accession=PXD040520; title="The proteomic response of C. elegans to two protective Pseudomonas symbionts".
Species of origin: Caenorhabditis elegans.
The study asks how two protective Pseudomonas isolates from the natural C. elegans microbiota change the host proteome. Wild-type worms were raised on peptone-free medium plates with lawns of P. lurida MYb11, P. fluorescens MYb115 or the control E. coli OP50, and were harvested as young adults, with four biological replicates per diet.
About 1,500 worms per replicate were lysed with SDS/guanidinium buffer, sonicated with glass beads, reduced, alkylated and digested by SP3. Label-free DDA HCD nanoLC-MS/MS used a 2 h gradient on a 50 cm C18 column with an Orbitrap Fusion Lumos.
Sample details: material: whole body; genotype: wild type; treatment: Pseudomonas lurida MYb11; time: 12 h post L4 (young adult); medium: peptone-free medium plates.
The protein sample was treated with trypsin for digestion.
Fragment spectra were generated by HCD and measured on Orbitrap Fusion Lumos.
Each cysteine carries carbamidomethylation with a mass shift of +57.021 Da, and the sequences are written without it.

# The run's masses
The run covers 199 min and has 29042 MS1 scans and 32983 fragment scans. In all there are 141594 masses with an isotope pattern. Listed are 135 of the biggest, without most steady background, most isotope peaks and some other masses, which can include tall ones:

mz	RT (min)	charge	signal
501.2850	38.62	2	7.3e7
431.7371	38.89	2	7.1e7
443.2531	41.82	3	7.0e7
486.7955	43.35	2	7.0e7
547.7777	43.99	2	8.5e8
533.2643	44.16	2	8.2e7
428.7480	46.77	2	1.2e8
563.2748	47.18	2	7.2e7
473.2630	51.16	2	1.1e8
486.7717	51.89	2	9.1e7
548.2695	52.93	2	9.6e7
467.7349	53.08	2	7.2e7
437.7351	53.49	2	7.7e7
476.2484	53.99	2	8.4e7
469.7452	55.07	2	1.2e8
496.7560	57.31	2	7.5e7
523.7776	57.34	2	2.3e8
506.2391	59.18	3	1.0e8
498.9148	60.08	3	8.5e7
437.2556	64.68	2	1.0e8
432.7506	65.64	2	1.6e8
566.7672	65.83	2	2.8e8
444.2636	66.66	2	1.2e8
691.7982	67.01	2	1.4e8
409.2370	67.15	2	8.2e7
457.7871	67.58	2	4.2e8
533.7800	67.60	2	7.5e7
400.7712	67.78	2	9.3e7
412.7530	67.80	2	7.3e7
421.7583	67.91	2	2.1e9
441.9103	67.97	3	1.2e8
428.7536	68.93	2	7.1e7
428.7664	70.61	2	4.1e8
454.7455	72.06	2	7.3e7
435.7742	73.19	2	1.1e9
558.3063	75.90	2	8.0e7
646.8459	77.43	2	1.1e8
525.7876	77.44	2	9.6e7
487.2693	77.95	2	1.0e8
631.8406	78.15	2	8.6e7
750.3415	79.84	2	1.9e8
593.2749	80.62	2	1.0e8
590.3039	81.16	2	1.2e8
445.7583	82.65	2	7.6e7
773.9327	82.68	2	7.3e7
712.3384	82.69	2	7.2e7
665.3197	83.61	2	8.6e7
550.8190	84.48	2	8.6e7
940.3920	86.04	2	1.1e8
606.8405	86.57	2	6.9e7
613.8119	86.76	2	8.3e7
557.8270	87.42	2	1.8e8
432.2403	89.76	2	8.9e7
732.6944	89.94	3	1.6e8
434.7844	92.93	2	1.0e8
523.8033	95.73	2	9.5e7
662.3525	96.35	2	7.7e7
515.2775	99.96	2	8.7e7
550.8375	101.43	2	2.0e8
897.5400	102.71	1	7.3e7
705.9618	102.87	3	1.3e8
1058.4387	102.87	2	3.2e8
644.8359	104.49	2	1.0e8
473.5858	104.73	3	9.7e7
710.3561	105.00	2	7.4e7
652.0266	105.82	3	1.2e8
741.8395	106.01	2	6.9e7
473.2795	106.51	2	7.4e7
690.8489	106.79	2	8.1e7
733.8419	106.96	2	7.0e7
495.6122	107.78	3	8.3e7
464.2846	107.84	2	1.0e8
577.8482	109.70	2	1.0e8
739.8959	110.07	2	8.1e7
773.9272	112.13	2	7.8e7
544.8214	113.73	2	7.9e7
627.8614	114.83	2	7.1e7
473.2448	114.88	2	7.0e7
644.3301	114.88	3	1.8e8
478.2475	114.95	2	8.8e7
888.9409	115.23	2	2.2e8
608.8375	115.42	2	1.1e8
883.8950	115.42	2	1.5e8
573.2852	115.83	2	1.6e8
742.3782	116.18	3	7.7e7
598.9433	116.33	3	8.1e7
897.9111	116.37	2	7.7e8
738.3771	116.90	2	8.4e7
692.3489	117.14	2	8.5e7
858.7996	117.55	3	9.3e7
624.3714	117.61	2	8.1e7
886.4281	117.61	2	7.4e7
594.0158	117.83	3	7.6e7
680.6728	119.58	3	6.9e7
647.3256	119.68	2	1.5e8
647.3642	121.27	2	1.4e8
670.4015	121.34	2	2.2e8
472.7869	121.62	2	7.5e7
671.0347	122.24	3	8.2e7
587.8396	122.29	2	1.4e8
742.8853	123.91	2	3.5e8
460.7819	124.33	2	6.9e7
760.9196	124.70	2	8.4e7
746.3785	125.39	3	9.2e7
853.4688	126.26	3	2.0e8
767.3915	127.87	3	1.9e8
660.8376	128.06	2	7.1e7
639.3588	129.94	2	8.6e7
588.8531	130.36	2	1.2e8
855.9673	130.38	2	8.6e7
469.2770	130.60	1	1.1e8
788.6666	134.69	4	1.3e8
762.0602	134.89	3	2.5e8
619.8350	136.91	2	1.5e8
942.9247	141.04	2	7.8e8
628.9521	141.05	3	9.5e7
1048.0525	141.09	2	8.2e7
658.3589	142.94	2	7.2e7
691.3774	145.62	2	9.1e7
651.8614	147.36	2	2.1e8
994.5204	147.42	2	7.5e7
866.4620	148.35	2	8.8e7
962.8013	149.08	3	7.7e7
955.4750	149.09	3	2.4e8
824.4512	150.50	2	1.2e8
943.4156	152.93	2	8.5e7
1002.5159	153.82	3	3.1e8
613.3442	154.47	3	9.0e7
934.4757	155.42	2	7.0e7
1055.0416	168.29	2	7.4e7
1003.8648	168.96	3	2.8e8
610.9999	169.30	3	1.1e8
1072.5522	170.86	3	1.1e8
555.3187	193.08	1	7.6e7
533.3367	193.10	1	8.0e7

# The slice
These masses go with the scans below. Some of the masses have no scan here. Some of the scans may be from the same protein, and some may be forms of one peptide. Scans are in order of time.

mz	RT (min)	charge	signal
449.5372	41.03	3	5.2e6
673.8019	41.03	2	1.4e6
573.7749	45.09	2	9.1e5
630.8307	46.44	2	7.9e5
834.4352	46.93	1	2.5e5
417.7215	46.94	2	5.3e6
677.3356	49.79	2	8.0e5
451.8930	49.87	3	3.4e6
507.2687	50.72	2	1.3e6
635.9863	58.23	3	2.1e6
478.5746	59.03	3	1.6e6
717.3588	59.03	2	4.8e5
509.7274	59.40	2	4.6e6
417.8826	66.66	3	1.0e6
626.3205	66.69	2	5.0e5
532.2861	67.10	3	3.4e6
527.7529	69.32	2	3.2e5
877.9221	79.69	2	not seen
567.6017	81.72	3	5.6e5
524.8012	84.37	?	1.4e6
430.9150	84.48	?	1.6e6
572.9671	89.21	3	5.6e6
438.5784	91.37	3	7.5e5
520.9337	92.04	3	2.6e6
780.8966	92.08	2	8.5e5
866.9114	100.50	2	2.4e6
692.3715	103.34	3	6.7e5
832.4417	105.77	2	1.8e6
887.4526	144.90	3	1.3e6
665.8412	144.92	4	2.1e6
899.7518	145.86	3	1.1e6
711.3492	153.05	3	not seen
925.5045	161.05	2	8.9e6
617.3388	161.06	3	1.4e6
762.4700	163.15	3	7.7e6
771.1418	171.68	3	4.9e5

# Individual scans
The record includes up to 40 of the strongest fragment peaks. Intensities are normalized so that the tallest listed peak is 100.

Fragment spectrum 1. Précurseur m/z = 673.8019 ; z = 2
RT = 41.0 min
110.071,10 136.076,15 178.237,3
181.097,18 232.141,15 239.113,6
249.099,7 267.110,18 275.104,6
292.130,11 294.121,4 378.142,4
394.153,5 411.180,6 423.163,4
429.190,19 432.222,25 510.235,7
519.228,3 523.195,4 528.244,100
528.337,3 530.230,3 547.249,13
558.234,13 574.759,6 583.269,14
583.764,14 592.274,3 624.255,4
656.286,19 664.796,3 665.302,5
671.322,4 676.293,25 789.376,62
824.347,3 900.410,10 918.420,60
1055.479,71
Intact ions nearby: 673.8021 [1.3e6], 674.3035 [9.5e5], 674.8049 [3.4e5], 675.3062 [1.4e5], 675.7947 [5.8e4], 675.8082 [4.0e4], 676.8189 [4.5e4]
Possible sequences:
  YQHELEDAEGR [99%]
Source protein: Paramyosin (unc-15, P10567)
Fragment annotation: y2+ 232.141; y4+ 432.222; y5+ 547.249; y6+ 676.293; y7+ 789.376; y8+ 918.420; y9+ 1055.479; y9++ 528.244; y10++ 592.274; b2+ 292.130; b3+ 429.190; b4+ 558.234; b5+ 671.322; y8-H2O+ 900.410; y10-H2O++ 583.269; y10-NH3++ 583.764; b2-NH3+ 275.104; b3-H2O+ 411.180; prec-H2O++ 664.796; internal HE-CO 239.113; internal HE-H2O 249.099; internal HE 267.110; H immonium 110.071; Y immonium 136.076

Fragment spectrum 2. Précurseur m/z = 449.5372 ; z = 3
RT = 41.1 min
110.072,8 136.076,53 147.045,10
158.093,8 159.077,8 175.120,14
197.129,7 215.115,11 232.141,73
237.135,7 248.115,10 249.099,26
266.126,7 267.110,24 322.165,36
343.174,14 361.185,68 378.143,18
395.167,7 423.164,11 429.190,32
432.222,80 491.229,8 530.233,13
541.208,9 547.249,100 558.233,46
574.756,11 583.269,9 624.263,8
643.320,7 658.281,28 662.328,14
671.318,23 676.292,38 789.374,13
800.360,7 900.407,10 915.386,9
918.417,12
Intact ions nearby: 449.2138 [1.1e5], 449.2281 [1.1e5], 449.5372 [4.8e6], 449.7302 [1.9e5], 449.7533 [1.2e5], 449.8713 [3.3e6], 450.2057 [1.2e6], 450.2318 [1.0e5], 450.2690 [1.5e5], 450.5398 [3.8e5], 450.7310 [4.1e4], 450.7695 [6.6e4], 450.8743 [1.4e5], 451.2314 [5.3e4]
The same neutral mass as scan 1, at another charge and at about the same time. The peaks in common include that scan's b4+, b5+, y2+, y4+, y5+, y6+, y7+ and y8+.
Possible sequences:
  YQHELEDAEGR [99%]
Source protein: Paramyosin (unc-15, P10567)
Fragment annotation: y1+ 175.120; y2+ 232.141; y3+ 361.185; y4+ 432.222; y5+ 547.249; y6+ 676.292; y7+ 789.374; y8+ 918.417; b3+ 429.190; b4+ 558.233; b5+ 671.318; b6+ 800.360; b7+ 915.386; y1-NH3+ 158.093; y2-NH3+ 215.115; y3-H2O+ 343.174; y6-H2O+ 658.281; y8-H2O+ 900.407; y10-H2O++ 583.269; b4-NH3+ 541.208; a5+ 643.320; internal HE-H2O 249.099; internal QH 266.126; internal HE 267.110; internal QHE 395.167; H immonium 110.072; Y immonium 136.076

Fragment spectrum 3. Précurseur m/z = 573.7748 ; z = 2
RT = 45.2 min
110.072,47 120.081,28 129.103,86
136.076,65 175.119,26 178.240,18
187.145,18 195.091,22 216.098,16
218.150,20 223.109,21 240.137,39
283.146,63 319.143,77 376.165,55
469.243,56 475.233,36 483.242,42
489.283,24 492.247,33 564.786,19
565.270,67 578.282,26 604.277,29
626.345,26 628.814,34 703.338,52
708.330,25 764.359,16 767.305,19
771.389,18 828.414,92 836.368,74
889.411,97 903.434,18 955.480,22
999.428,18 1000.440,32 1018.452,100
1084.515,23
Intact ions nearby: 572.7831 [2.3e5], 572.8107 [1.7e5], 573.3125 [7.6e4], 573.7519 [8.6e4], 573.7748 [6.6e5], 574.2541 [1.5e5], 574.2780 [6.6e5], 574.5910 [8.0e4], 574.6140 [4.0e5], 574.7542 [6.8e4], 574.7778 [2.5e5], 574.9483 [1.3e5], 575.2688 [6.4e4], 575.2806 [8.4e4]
Possible sequences:
  KEGEVEVGHY [99%]
Source protein: RNAi-Induced Longevity (ril-1, O17694)
Fragment annotation: y2+ 319.143; y3+ 376.165; y4+ 475.233; y5+ 604.277; y6+ 703.338; y8+ 889.411; y9+ 1018.452; b7+ 771.389; b8+ 828.414; b9++ 483.242; y9-H2O+ 1000.440; b2-H2O+ 240.137; prec-NH3++ 565.270; internal GH 195.091; H immonium 110.072; Y immonium 136.076

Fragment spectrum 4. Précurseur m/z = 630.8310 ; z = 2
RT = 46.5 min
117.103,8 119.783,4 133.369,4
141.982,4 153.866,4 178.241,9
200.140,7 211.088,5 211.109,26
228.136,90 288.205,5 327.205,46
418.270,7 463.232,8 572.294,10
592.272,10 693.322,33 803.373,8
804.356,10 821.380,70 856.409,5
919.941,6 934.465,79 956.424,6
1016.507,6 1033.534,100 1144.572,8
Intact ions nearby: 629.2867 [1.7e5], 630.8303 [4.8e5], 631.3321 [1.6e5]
Possible sequences:
  VQVIQTENSSR [99%]
Source protein: Intermediate filament protein ifc-1 (ifc-1, O45168)
Fragment annotation: y4+ 463.232; y5+ 592.272; y6+ 693.322; y7+ 821.380; y8+ 934.465; y9+ 1033.534; b2+ 228.136; b3+ 327.205; y7-H2O+ 803.373; y7-NH3+ 804.356; y9-NH3+ 1016.507; y10-NH3+ 1144.572; y10-H2O++ 572.294; b2-NH3+ 211.109; a2+ 200.140

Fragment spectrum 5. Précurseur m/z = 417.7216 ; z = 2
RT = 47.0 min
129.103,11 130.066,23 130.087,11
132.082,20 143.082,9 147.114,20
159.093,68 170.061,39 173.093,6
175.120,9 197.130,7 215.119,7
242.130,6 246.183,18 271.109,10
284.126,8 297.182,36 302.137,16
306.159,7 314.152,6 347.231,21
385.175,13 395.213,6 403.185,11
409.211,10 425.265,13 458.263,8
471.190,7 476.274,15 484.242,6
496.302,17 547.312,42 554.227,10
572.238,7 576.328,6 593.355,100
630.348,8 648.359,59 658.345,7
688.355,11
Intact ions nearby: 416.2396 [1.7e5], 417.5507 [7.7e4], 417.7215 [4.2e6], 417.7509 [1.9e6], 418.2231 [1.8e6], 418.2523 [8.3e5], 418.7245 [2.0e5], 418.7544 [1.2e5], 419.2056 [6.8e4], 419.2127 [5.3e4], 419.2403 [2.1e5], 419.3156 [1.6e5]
Possible sequences:
  WTAETVK [99%]
Source protein: RNAi-Induced Longevity (ril-1, O17694)
Fragment annotation: y1+ 147.114; y2+ 246.183; y3+ 347.231; y4+ 476.274; y5+ 547.312; y6+ 648.359; y1-H2O+ 129.103; y1-NH3+ 130.087; y4-H2O+ 458.263; y6-H2O+ 630.348; prec-NH3++ 409.211; internal TAE-H2O 284.126; internal TAE 302.137; internal TAET 403.185; W immonium 159.093

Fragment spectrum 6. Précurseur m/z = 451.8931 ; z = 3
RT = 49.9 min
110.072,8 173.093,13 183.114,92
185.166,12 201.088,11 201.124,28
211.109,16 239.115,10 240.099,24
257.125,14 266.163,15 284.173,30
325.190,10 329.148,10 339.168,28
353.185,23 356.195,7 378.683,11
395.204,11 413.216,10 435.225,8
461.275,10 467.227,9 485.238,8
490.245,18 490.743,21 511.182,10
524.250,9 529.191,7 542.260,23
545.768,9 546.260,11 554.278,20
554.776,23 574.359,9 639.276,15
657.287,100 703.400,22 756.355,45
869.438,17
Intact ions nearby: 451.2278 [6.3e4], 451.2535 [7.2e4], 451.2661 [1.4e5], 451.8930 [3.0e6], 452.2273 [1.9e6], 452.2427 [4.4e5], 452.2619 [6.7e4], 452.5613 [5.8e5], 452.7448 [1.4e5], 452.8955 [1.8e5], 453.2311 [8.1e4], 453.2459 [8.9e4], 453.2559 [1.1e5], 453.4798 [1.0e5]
Possible sequences:
  EVQQLVDEEHK [99%]
Source protein: Paramyosin (unc-15, P10567)
Fragment annotation: y2+ 284.173; y3+ 413.216; y4+ 542.260; y5+ 657.287; y5++ 329.148; y6+ 756.355; y6++ 378.683; y7+ 869.438; y7++ 435.225; b4+ 485.238; y2-H2O+ 266.163; y3-H2O+ 395.204; y4-H2O+ 524.250; y5-H2O+ 639.276; y8-H2O++ 490.245; y8-NH3++ 490.743; y9-H2O++ 554.278; b2-H2O+ 211.109; b3-H2O+ 339.168; b4-H2O+ 467.227; a2+ 201.124; internal QQ 257.125; internal VQQ 356.195; internal DEEH 511.182; H immonium 110.072; y9-H2O++ isotope 554.776

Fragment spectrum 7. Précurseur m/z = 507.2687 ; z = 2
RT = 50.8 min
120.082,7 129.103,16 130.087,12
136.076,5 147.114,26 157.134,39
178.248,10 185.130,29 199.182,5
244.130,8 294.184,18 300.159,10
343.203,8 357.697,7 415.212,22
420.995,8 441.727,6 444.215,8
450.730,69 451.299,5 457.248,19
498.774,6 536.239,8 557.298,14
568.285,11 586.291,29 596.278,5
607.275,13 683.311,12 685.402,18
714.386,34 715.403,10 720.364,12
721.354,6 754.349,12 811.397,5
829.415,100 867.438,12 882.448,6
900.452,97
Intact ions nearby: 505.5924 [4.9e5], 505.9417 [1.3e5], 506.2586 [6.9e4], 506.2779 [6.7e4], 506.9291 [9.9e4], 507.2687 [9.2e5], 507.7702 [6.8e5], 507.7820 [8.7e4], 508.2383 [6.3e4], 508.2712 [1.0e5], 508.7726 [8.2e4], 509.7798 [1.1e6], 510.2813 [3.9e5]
Possible sequences:
  LADKEYFK [99%]
Source protein: RNAi-Induced Longevity (ril-1, O17694)
Fragment annotation: y1+ 147.114; y2+ 294.184; y3+ 457.248; y4+ 586.291; y5+ 714.386; y5++ 357.697; y6+ 829.415; y6++ 415.212; y7+ 900.452; y7++ 450.730; b2+ 185.130; b3+ 300.159; b5+ 557.298; b6+ 720.364; b7+ 867.438; y1-H2O+ 129.103; y1-NH3+ 130.087; y4-H2O+ 568.285; y6-H2O+ 811.397; y7-H2O+ 882.448; y7-H2O++ 441.727; a2+ 157.134; internal DK 244.130; internal ADKE 444.215; internal DKEY 536.239; F immonium 120.082; Y immonium 136.076

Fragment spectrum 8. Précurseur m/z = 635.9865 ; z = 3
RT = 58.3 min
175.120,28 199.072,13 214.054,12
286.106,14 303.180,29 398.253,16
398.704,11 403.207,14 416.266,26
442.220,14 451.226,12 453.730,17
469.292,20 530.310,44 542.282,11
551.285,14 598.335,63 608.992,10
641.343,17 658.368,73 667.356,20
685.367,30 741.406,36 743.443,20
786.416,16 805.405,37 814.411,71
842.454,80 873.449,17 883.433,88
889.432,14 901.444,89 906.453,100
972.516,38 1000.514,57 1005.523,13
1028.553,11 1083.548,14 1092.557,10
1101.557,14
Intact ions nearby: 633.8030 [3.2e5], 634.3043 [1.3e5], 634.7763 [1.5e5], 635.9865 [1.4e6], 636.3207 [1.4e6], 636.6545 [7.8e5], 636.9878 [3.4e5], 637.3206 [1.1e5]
Possible sequences:
  RQLAESESVTM(+15.99)QNLQR [99%]
Source protein: Paramyosin (unc-15, P10567)
Fragment annotation: y1+ 175.120; y2+ 303.180; y3+ 416.266; y4+ 530.310; y5+ 658.368; y6+ 805.405; y6++ 403.207; y7+ 906.453; y7++ 453.730; y8+ 1005.523; y9+ 1092.557; b3+ 398.253; b4+ 469.292; b5+ 598.335; b6+ 685.367; b7+ 814.411; b8+ 901.444; b8++ 451.226; b9+ 1000.514; b10+ 1101.557; b10++ 551.285; y5-NH3+ 641.343; y6-CH4SO+ 741.406; y7-CH4SO+ 842.454; y7-NH3+ 889.432; y9-CH4SO+ 1028.553; b6-H2O+ 667.356; b7-H2O++ 398.704; b8-H2O+ 883.433; b8-H2O++ 442.220; b10-H2O+ 1083.548; b10-H2O++ 542.282; a7+ 786.416; a8+ 873.449; a9+ 972.516

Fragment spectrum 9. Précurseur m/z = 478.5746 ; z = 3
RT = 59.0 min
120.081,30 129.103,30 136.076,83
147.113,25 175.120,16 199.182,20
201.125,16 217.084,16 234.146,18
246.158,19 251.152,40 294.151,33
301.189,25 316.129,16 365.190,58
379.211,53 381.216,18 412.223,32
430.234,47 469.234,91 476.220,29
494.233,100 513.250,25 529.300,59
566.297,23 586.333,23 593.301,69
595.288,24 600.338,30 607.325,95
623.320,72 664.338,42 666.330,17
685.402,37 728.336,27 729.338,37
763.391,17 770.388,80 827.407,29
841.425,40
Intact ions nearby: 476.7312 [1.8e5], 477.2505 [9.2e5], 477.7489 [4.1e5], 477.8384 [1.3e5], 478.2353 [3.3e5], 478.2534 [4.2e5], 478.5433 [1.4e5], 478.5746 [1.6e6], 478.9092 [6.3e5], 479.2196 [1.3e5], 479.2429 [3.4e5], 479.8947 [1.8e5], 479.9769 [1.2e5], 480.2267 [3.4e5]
Possible sequences:
  LHQVEYAVEAM(+15.99)K [99%]
Source protein: Proteasome subunit alpha type-1 (pas-6, O44156)
Fragment annotation: y1+ 147.113; y2+ 294.151; y3+ 365.190; y4+ 494.233; y5+ 593.301; y6+ 664.338; y7+ 827.407; b2+ 251.152; b3+ 379.211; b5+ 607.325; b6+ 770.388; b7+ 841.425; y1-H2O+ 129.103; y3-CH4SO+ 301.189; y4-CH4SO+ 430.234; y4-H2O+ 476.220; y5-CH4SO+ 529.300; y6-CH4SO+ 600.338; Y immonium 136.076

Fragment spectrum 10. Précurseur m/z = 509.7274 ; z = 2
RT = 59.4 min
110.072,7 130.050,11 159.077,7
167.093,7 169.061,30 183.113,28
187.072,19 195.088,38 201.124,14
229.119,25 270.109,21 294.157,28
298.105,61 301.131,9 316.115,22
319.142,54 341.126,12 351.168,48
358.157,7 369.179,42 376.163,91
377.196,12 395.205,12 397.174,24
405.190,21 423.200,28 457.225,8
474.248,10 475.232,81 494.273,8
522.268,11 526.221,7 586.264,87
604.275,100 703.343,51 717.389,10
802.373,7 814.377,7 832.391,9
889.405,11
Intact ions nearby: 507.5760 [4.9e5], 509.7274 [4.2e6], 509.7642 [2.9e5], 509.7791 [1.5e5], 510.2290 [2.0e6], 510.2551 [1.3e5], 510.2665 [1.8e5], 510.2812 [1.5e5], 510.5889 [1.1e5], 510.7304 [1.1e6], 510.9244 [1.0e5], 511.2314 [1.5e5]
Compared with scan 3, the neutral mass is about 128.09 Da lighter. Shared peaks include scan 3's y2+, y3+, y4+, y5+, y6+ and y8+.
Possible sequences:
  EGEVEVGHY [99%]
Source protein: RNAi-Induced Longevity (ril-1, O17694)
Fragment annotation: y2+ 319.142; y3+ 376.163; y4+ 475.232; y5+ 604.275; y6+ 703.343; y7+ 832.391; y8+ 889.405; b2+ 187.072; b3+ 316.115; y2-H2O+ 301.131; y4-H2O+ 457.225; y5-H2O+ 586.264; y7-H2O+ 814.377; b2-H2O+ 169.061; b3-H2O+ 298.105; b4-H2O+ 397.174; b5-H2O+ 526.221; a2+ 159.077; internal GH-CO 167.093; internal GH 195.088; internal EV-CO 201.124; internal EV 229.119; internal VGH 294.157; internal EVGH 423.200; H immonium 110.072

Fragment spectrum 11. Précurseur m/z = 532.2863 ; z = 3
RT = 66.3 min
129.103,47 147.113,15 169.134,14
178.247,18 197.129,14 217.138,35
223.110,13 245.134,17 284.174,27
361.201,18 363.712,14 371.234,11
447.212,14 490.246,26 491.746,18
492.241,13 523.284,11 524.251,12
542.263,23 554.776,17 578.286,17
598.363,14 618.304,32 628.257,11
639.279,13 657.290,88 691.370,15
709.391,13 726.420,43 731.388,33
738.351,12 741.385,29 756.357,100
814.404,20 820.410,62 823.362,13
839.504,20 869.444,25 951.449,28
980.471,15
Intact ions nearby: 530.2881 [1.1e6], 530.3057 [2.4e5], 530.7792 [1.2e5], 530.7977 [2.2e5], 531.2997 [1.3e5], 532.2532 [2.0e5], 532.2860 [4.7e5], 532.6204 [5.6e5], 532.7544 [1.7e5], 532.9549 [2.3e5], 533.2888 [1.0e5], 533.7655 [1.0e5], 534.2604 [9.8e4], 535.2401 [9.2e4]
Relative to scan 6, the neutral mass is about 241.18 Da heavier. Shared peaks include scan 6's y2+, y4+, y5+, y6+ and y7+. Moved by the same mass: scan 6's b4+ to 726.420 (b6+ here).
Possible sequences:
  IKEVQQLVDEEHK [99%]
Source protein: Paramyosin (unc-15, P10567)
Fragment annotation: y1+ 147.113; y2+ 284.174; y4+ 542.263; y5+ 657.290; y6+ 756.357; y7+ 869.444; y12++ 741.385; b3+ 371.234; b5+ 598.363; b6+ 726.420; b6++ 363.712; b7+ 839.504; y1-H2O+ 129.103; y4-H2O+ 524.251; y5-H2O+ 639.279; y6-H2O+ 738.351; y8-NH3+ 980.471; y8-H2O++ 490.246; y9-NH3++ 554.776; b6-NH3+ 709.391

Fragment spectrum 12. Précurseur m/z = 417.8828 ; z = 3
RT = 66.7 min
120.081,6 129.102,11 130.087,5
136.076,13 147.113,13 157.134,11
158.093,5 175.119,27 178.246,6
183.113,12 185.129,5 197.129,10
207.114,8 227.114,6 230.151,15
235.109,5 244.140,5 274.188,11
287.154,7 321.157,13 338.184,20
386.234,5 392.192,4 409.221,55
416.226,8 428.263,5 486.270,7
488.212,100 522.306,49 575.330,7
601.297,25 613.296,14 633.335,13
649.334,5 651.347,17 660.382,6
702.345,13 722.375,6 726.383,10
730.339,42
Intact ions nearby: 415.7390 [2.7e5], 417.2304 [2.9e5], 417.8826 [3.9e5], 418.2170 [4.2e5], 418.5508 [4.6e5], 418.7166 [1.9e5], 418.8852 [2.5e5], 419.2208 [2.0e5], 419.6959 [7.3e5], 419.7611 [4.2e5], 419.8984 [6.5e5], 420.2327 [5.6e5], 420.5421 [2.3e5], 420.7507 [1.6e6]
Possible sequences:
  SREDIEIAYR [99%]
Source protein: Intermediate filament protein ifc-1 (ifc-1, O45168)
Fragment annotation: y1+ 175.119; y2+ 338.184; y3+ 409.221; y4+ 522.306; y5+ 651.347; b2+ 244.140; b4+ 488.212; b5+ 601.297; b6+ 730.339; y1-NH3+ 158.093; y2-NH3+ 321.157; y3-NH3+ 392.192; y5-H2O+ 633.335; b2-NH3+ 227.114; a6+ 702.345; internal IA-CO 157.134; internal IA 185.129; internal AY-CO 207.114; internal AY 235.109; Y immonium 136.076

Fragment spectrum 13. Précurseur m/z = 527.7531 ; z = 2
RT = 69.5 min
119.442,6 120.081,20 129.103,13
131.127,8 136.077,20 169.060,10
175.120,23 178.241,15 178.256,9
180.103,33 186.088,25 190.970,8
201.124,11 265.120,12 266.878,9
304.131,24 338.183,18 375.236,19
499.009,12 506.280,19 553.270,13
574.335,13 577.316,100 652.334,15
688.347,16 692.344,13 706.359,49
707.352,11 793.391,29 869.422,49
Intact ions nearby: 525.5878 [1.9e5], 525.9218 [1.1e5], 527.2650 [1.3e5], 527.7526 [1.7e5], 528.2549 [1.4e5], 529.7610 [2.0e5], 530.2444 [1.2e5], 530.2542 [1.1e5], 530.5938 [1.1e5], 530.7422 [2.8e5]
Possible sequences:
  ANYEAMSIR [99%]
Source protein: Intermediate filament protein ifc-1 (ifc-1, O45168)
Fragment annotation: y1+ 175.120; y3+ 375.236; y4+ 506.280; y5+ 577.316; y6+ 706.359; y7+ 869.422; b2+ 186.088; y6-H2O+ 688.347; b2-NH3+ 169.060; internal SI 201.124; Y immonium 136.077

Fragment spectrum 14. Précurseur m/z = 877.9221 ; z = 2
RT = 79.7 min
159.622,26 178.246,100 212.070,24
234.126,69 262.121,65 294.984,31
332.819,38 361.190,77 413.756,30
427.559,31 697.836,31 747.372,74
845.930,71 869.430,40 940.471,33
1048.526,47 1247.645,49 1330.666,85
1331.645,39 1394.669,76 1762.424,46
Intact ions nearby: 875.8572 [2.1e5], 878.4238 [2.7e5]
Possible sequences:
  NFVM(+15.99)AQDTADRLTEK [90%]
Source protein: Paramyosin (unc-15, P10567)
Fragment annotation: y9+ 1048.526; y11+ 1247.645; y12+ 1394.669; y12++ 697.836; y13++ 747.372; b2+ 262.121; b3+ 361.190; y12-CH4SO+ 1330.666; a2+ 234.126; prec-CH4SO++ 845.930; prec-NH3++ 869.430

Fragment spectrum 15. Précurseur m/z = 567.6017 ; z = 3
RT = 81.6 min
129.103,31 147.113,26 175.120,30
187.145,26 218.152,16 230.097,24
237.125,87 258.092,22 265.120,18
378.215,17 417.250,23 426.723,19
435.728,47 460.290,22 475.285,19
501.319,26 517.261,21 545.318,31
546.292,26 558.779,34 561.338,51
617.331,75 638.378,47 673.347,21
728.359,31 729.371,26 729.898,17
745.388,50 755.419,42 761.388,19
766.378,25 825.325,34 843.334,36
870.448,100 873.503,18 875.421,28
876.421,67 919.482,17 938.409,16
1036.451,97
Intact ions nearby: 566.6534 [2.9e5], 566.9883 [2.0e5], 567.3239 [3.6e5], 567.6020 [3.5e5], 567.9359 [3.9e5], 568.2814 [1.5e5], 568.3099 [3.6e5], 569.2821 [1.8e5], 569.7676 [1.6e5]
Possible sequences:
  LCDHETSLQAELER [90%]
Source protein: Intermediate filament protein ifc-1 (ifc-1, O45168)
Fragment annotation: y1+ 175.120; y3+ 417.250; y4+ 546.292; y5+ 617.331; y6+ 745.388; b7+ 843.334; y6-NH3+ 728.359; b7-H2O+ 825.325; b8-H2O+ 938.409

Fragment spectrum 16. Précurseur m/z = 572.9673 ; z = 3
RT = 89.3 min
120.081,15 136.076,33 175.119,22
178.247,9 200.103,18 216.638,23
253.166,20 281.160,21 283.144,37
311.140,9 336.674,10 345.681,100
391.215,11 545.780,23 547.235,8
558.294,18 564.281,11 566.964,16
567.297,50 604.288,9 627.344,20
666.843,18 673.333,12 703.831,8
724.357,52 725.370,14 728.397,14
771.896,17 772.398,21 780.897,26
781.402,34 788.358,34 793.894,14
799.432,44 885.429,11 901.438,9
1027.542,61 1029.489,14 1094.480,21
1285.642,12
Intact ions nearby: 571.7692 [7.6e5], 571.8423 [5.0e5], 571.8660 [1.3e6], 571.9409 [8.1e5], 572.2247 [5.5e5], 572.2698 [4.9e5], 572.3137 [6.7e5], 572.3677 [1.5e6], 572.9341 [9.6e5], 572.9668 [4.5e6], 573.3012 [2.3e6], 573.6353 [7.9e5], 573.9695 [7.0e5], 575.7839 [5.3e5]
Possible sequences:
  IRDLETALDEETRR [99%]
Source protein: Paramyosin (unc-15, P10567)
Fragment annotation: y1+ 175.119; y3++ 216.638; y4++ 281.160; y5++ 345.681; y9++ 545.780; y11++ 666.843; y12++ 724.357; b5+ 627.344; b6+ 728.397; b7+ 799.432; b9+ 1027.542; b11+ 1285.642; b13++ 771.896; y5-NH3+ 673.333; y5-H2O++ 336.674; y6-NH3+ 788.358; y7-NH3+ 901.438; y13-NH3++ 793.894; b2-NH3+ 253.166; b7-H2O++ 391.215; prec-H2O+++ 566.964; prec-NH3+++ 567.297; b13++ isotope 772.398

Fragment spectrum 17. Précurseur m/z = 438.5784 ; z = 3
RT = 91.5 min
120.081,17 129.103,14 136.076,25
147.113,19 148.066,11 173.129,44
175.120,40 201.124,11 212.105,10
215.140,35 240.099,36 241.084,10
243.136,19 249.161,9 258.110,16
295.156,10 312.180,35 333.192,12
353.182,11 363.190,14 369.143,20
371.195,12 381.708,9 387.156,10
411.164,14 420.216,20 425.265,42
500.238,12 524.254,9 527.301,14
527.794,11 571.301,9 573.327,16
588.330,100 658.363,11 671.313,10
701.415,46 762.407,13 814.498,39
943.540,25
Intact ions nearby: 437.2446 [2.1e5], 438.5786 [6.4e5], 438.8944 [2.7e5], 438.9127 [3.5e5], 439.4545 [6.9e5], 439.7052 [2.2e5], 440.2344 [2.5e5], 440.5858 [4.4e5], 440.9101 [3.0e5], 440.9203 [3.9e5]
Possible sequences:
  IEQELIYIHR [99%]
Source protein: Intermediate filament protein ifc-1 (ifc-1, O45168)
Fragment annotation: y1+ 175.120; y2+ 312.180; y3+ 425.265; y4+ 588.330; y5+ 701.415; y6+ 814.498; y7+ 943.540; b2+ 243.136; b3+ 371.195; b4+ 500.238; y2-NH3+ 295.156; y4-NH3+ 571.301; y8-H2O++ 527.301; y8-NH3++ 527.794; b3-H2O+ 353.182; a2+ 215.140; internal EQ-H2O 240.099; internal EQ 258.110; internal EQE-H2O 369.143; internal EQE 387.156; Y immonium 136.076

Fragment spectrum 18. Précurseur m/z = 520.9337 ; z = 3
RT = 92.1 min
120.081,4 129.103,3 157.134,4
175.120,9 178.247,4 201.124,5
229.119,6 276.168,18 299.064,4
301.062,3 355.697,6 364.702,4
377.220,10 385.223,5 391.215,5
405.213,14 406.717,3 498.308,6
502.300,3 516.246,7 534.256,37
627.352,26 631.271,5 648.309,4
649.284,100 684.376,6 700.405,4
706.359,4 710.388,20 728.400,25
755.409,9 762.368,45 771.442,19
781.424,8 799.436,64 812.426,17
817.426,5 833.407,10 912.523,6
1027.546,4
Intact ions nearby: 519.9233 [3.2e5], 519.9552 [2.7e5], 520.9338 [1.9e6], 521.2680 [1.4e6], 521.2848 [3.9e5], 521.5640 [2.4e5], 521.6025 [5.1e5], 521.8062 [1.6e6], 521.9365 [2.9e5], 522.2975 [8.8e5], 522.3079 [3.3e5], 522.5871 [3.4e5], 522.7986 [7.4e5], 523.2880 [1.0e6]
Compared with scan 16, this peptide measures about 156.10 Da lighter. Shared peaks include that scan's b5+, b6+, b7+, b9+ and y1+.
Possible sequences:
  IRDLETALDEETR [99%]
Source protein: Paramyosin (unc-15, P10567)
Fragment annotation: y1+ 175.120; y2+ 276.168; y3+ 405.213; y4+ 534.256; y5+ 649.284; y6+ 762.368; y7+ 833.407; b3+ 385.223; b4+ 498.308; b5+ 627.352; b6+ 728.400; b6++ 364.702; b7+ 799.436; b8+ 912.523; b9+ 1027.546; y4-H2O+ 516.246; y5-H2O+ 631.271; b6-H2O+ 710.388; b6-H2O++ 355.697; b7-H2O+ 781.424; b7-H2O++ 391.215; a6+ 700.405; a7+ 771.442; internal DL-CO 201.124; internal DL 229.119

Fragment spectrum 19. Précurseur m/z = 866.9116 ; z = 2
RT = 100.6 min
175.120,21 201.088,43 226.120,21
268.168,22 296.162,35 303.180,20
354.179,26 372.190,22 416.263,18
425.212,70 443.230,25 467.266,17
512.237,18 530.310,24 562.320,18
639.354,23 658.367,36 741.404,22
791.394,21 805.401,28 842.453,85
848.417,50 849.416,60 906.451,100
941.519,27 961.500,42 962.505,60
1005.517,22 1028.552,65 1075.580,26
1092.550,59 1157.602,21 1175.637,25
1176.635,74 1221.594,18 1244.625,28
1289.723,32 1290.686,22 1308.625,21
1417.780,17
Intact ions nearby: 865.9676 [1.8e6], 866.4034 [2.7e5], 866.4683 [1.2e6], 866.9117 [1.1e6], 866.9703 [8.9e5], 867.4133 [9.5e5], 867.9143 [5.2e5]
Relative to scan 8, the neutral mass is about 173.13 Da lighter. Shared peaks include that scan's y2+, y3+, y4+, y5+, y6+, y7+, y8+ and y9+. Moved by the same mass: scan 8's b4+ to 296.162 (b3+ here), b6+ to 512.237 (b5+ here).
Possible sequences:
  (-17.03)-QLAESESVTM(+15.99)QNLQR [99%]
Source protein: Paramyosin (unc-15, P10567)
Fragment annotation: y1+ 175.120; y2+ 303.180; y3+ 416.263; y4+ 530.310; y5+ 658.367; y6+ 805.401; y7+ 906.451; y8+ 1005.517; y9+ 1092.550; y10+ 1221.594; y11+ 1308.625; b3+ 296.162; b5+ 512.237; y6-CH4SO+ 741.404; y7-CH4SO+ 842.453; y8-CH4SO+ 941.519; y9-CH4SO+ 1028.552; y10-CH4SO+ 1157.602; y11-CH4SO+ 1244.625; a3+ 268.168
Another precursor seems to contribute: ATAAGAITIIGGGDTATAAK, 2+, precursor 865.97. Ions: b5+ 372.190; b6+ 443.230; y6+ 562.320; y9+ 791.394; y10+ 848.417; y11+ 961.500; y13+ 1175.637

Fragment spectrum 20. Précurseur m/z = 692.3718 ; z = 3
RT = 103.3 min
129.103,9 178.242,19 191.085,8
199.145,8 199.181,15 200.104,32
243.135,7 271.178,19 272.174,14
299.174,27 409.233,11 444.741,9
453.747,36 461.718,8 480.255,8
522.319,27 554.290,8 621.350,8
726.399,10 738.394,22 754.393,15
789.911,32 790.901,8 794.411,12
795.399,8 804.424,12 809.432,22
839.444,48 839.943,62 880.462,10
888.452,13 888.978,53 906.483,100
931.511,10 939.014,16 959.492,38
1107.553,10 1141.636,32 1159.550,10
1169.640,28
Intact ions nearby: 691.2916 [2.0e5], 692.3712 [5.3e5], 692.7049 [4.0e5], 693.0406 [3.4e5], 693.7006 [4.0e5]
Possible sequences: unknown

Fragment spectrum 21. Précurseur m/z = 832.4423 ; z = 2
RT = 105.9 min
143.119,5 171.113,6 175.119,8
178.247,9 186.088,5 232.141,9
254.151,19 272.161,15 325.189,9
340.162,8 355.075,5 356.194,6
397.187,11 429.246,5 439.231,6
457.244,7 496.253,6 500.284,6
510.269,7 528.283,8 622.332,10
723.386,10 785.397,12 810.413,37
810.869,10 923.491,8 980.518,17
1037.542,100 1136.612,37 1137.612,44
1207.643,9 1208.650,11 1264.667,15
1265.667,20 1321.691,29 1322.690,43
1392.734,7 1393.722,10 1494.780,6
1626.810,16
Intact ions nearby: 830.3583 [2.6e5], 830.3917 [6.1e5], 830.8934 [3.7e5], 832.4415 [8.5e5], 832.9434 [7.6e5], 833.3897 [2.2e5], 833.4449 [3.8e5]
Possible sequences:
  GITAGGAVGGISTGGYIGR [99%]
Source protein: Intermediate filament protein ifc-1 (ifc-1, O45168)
Fragment annotation: y1+ 175.119; y2+ 232.141; y6+ 622.332; y7+ 723.386; y8+ 810.413; y9+ 923.491; y10+ 980.518; y11+ 1037.542; y12+ 1136.612; y13+ 1207.643; y14+ 1264.667; y15+ 1321.691; y16+ 1392.734; b2+ 171.113; b3+ 272.161; b6+ 457.244; b7+ 528.283; b3-H2O+ 254.151; b4-H2O+ 325.189; b6-H2O+ 439.231; b7-H2O+ 510.269; a2+ 143.119; a6+ 429.246; a7+ 500.284; internal AGG 186.088; y12+ isotope 1137.612; y13+ isotope 1208.650; y14+ isotope 1265.667; y15+ isotope 1322.690

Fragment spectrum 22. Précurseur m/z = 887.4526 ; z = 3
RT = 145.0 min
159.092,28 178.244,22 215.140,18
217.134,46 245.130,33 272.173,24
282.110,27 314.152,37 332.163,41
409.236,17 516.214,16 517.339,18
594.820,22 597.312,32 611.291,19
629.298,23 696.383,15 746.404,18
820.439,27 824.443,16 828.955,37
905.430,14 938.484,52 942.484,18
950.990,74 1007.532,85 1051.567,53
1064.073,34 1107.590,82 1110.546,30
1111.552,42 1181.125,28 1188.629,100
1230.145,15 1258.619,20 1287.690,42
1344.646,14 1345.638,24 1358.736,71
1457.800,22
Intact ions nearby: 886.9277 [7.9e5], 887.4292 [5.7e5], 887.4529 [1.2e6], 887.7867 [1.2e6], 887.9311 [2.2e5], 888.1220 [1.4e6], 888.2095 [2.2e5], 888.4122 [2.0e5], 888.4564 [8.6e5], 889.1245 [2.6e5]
Possible sequences:
  DSPFSLLEDAQVAVHLNQVSTHPR [99%]
Source protein: Proteasome subunit alpha type-1 (pas-6, O44156)
Fragment annotation: y2+ 272.173; y3+ 409.236; y5+ 597.312; y6+ 696.383; y7+ 824.443; y8+ 938.484; y9+ 1051.567; y10+ 1188.629; y10++ 594.820; y11+ 1287.690; y12+ 1358.736; y13+ 1457.800; y15++ 828.955; y17++ 950.990; y18++ 1007.532; y19++ 1064.073; y20++ 1107.590; y21++ 1181.125; y15-NH3++ 820.439; y17-NH3++ 942.484; b3-H2O+ 282.110; b5-H2O+ 516.214; b6-H2O+ 629.298; internal PF-CO 217.134; internal PF 245.130; internal SPF-H2O 314.152; internal SPF 332.163

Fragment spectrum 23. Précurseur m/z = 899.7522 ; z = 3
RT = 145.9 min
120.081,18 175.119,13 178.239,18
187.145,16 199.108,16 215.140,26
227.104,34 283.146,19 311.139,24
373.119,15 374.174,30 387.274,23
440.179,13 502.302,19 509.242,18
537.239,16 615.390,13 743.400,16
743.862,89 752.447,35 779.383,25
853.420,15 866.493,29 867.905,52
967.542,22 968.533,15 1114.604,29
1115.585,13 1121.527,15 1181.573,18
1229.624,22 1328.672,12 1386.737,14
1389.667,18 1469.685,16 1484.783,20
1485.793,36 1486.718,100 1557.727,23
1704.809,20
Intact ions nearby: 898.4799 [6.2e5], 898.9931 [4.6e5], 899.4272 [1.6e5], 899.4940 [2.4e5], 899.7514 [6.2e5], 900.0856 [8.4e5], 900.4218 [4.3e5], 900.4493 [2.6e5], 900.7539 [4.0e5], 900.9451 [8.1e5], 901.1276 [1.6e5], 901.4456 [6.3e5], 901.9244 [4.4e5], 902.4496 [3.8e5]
Possible sequences:
  IDNNPEFYFAPCDFTNHIDIVR [99%]
Source protein: Acetyl-CoA hydrolase (CELE_ZK1320.9, Q09657)
Fragment annotation: y1+ 175.119; y3+ 387.274; y4+ 502.302; y5+ 615.390; y6+ 752.447; y7+ 866.493; y8+ 967.542; y9+ 1114.604; y10+ 1229.624; y11+ 1389.667; y12+ 1486.718; y12++ 743.862; y13++ 779.383; y14+ 1704.809; y12-NH3+ 1469.685; b4-NH3+ 440.179; b5-NH3+ 537.239; internal PE-CO 199.108; internal PE 227.104; internal FY-CO 283.146; internal FY 311.139; internal PCD 373.119; internal PEF 374.174; F immonium 120.081

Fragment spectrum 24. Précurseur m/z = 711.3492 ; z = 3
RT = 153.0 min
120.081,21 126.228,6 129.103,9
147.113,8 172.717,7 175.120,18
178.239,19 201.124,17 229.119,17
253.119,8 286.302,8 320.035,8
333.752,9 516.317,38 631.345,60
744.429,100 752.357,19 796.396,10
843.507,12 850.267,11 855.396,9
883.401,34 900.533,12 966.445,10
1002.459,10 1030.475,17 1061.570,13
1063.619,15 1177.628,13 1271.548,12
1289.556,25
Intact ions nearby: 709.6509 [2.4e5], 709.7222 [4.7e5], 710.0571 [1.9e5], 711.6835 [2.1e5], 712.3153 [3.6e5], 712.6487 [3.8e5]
Possible sequences:
  DLGVHTEMFSDGVIDLIDR [99%]
Source protein: Acetyl-CoA hydrolase (CELE_ZK1320.9, Q09657)
Fragment annotation: y1+ 175.120; y4+ 516.317; y5+ 631.345; y6+ 744.429; y7+ 843.507; y8+ 900.533; b2+ 229.119; b7+ 752.357; b8+ 883.401; b9+ 1030.475; b12+ 1289.556; b12-H2O+ 1271.548; a2+ 201.124; F immonium 120.081

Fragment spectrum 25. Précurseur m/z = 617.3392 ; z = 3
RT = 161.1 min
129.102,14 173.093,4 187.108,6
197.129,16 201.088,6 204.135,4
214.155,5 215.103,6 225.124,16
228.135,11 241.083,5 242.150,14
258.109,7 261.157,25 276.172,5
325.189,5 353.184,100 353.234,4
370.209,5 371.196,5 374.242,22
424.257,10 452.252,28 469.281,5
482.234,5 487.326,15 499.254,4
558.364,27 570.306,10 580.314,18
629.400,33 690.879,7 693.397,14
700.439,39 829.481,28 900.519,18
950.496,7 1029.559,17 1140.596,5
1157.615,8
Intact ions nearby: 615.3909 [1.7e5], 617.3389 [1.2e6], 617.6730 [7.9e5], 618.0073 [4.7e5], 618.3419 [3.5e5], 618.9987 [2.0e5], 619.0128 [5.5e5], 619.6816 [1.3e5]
Possible sequences:
  (-17.03)-QLQVQIQEAEAAALLGGK [99%]
Source protein: Paramyosin (unc-15, P10567)
Fragment annotation: y2+ 204.135; y3+ 261.157; y4+ 374.242; y5+ 487.326; y6+ 558.364; y7+ 629.400; y8+ 700.439; y9+ 829.481; y10+ 900.519; y11+ 1029.559; y12+ 1157.615; b2+ 225.124; b3+ 353.184; b4+ 452.252; b5+ 580.314; b6+ 693.397; b8+ 950.496; y1-H2O+ 129.102; y2-NH3+ 187.108; y12-NH3+ 1140.596; y12-H2O++ 570.306; y14-H2O++ 690.879; a2+ 197.129; a3+ 325.189; a4+ 424.257; internal EA-CO 173.093; internal EA 201.088; internal LQ-CO 214.155; internal QV 228.135; internal LQ 242.150; internal QE 258.109; internal QIQ 370.209; internal IQE 371.196; internal LQVQ 469.281; internal QIQE 499.254

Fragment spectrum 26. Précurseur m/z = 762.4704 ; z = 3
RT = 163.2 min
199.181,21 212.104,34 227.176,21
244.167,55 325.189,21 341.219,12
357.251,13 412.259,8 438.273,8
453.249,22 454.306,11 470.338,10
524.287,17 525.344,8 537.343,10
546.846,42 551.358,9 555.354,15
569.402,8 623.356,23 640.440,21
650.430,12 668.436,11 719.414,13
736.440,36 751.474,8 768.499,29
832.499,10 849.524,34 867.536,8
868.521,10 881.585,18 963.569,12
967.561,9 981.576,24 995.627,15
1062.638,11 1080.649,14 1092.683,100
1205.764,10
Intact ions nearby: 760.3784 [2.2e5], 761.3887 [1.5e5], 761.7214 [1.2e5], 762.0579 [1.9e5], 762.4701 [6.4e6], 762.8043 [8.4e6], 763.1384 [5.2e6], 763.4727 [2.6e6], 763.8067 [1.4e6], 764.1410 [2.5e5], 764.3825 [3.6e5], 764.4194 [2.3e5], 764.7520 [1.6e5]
Possible sequences:
  LLAGVTIAQGGVLPNIQAVLLPK [99%]
Source protein: Histone H2A (his-3, P09588)
Fragment annotation: y2+ 244.167; y3+ 357.251; y4+ 470.338; y5+ 569.402; y6+ 640.440; y7+ 768.499; y8+ 881.585; y9+ 995.627; y10+ 1092.683; y10++ 546.846; y11+ 1205.764; b2+ 227.176; b5+ 454.306; b6+ 555.354; b7+ 668.436; b9+ 867.536; b11+ 981.576; b12+ 1080.649; y7-NH3+ 751.474; b6-H2O+ 537.343; b7-H2O+ 650.430; b9-H2O+ 849.524; b11-H2O+ 963.569; b12-H2O+ 1062.638; a2+ 199.181; internal PN 212.104; internal LPN 325.189; internal LAGV 341.219; internal IQAV 412.259; internal LPNI 438.273; internal PNIQ 453.249; internal PNIQA 524.287; internal PNIQAV 623.356

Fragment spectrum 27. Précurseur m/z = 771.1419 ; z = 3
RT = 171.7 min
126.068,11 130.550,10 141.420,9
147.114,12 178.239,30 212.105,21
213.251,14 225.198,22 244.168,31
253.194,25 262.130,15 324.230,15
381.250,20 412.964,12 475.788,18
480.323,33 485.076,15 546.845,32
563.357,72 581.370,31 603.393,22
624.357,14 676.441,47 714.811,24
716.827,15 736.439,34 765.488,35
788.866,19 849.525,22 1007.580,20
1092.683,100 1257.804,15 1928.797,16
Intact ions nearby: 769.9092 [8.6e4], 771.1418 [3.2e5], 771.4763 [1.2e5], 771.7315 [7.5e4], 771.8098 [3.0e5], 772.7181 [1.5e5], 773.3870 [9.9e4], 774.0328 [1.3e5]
Compared with scan 26, this peptide measures about 26.01 Da heavier. Recurring here: scan 26's y2+, y10+ and y10++. Moved by the same mass: scan 26's b2+ to 253.194, b5+ to 480.323, b6+ to 581.370, b11+ to 1007.580.
Possible sequences:
  (+26.02)-LLAGVTIAQGGVLPNIQAVLLPK [90%]
Source protein: Histone H2A (his-3, P09588)
Fragment annotation: y1+ 147.114; y2+ 244.168; y10+ 1092.683; y10++ 546.845; y11++ 603.393; b2+ 253.194; b3+ 324.230; b4+ 381.250; b5+ 480.323; b6+ 581.370; b8+ 765.488; b11+ 1007.580; b6-H2O+ 563.357; b7-H2O+ 676.441; a2+ 225.198; internal PN 212.105

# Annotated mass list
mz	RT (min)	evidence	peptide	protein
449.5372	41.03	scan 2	YQHELEDAEGR	unc-15
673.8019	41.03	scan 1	YQHELEDAEGR	unc-15
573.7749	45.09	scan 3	KEGEVEVGHY	ril-1
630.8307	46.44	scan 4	VQVIQTENSSR	ifc-1
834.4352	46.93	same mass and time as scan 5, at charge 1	WTAETVK	ril-1
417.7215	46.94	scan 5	WTAETVK	ril-1
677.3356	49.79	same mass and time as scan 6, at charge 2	EVQQLVDEEHK	unc-15
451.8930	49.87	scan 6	EVQQLVDEEHK	unc-15
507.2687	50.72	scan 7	LADKEYFK	ril-1
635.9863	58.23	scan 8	RQLAESESVTM(+15.99)QNLQR	unc-15
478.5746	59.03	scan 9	LHQVEYAVEAM(+15.99)K	pas-6
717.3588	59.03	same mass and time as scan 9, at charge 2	LHQVEYAVEAM(+15.99)K	pas-6
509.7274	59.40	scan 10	EGEVEVGHY	ril-1
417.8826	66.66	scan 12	SREDIEIAYR	ifc-1
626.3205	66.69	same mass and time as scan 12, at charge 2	SREDIEIAYR	ifc-1
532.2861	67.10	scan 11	IKEVQQLVDEEHK	unc-15
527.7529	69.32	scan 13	ANYEAMSIR	ifc-1
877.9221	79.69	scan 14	NFVM(+15.99)AQDTADRLTEK	unc-15
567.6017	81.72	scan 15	LCDHETSLQAELER	ifc-1
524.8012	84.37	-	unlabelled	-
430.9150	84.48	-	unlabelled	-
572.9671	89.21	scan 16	IRDLETALDEETRR	unc-15
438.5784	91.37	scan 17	IEQELIYIHR	ifc-1
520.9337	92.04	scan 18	IRDLETALDEETR	unc-15
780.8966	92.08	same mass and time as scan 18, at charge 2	IRDLETALDEETR	unc-15
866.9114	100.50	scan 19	(-17.03)-QLAESESVTM(+15.99)QNLQR	unc-15
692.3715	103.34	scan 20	unlabelled	-
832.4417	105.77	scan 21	GITAGGAVGGISTGGYIGR	ifc-1
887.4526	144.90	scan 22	DSPFSLLEDAQVAVHLNQVSTHPR	pas-6
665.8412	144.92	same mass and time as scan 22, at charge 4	DSPFSLLEDAQVAVHLNQVSTHPR	pas-6
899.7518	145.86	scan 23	IDNNPEFYFAPCDFTNHIDIVR	Acetyl-CoA hydrolase (Q09657)
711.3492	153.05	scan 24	DLGVHTEMFSDGVIDLIDR	Acetyl-CoA hydrolase (Q09657)
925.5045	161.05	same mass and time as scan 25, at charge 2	(-17.03)-QLQVQIQEAEAAALLGGK	unc-15
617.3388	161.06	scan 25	(-17.03)-QLQVQIQEAEAAALLGGK	unc-15
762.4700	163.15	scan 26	LLAGVTIAQGGVLPNIQAVLLPK	his-3
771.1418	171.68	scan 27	(+26.02)-LLAGVTIAQGGVLPNIQAVLLPK	his-3

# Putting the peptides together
- Scans 1, 2, 6, 8, 11, 14, 16, 18, 19 and 25: 9 peptides of Paramyosin (unc-15, P10567). These scans cover residues 720-737, 747-760, 775-802, 808-823 and 827-837 of its 872 residues.
- Scans 3, 5, 7 and 10: 4 peptides of RNAi-Induced Longevity (ril-1, O17694). These scans cover residues 12-18, 116-123 and 130-139 of its 139 residues.
- Scans 4, 12, 13, 15, 17 and 21: 6 peptides of Intermediate filament protein ifc-1 (ifc-1, O45168). These scans cover residues 205-225, 248-266, 358-371 and 433-451 of its 500 residues.
- Scans 9 and 22: 2 peptides of Proteasome subunit alpha type-1 (pas-6, O44156). These scans cover residues 19-30 and 218-241 of its 260 residues.
- Scans 23 and 24: 2 peptides of Acetyl-CoA hydrolase (CELE_ZK1320.9, Q09657). These scans cover residues 268-286 and 316-337 of its 472 residues.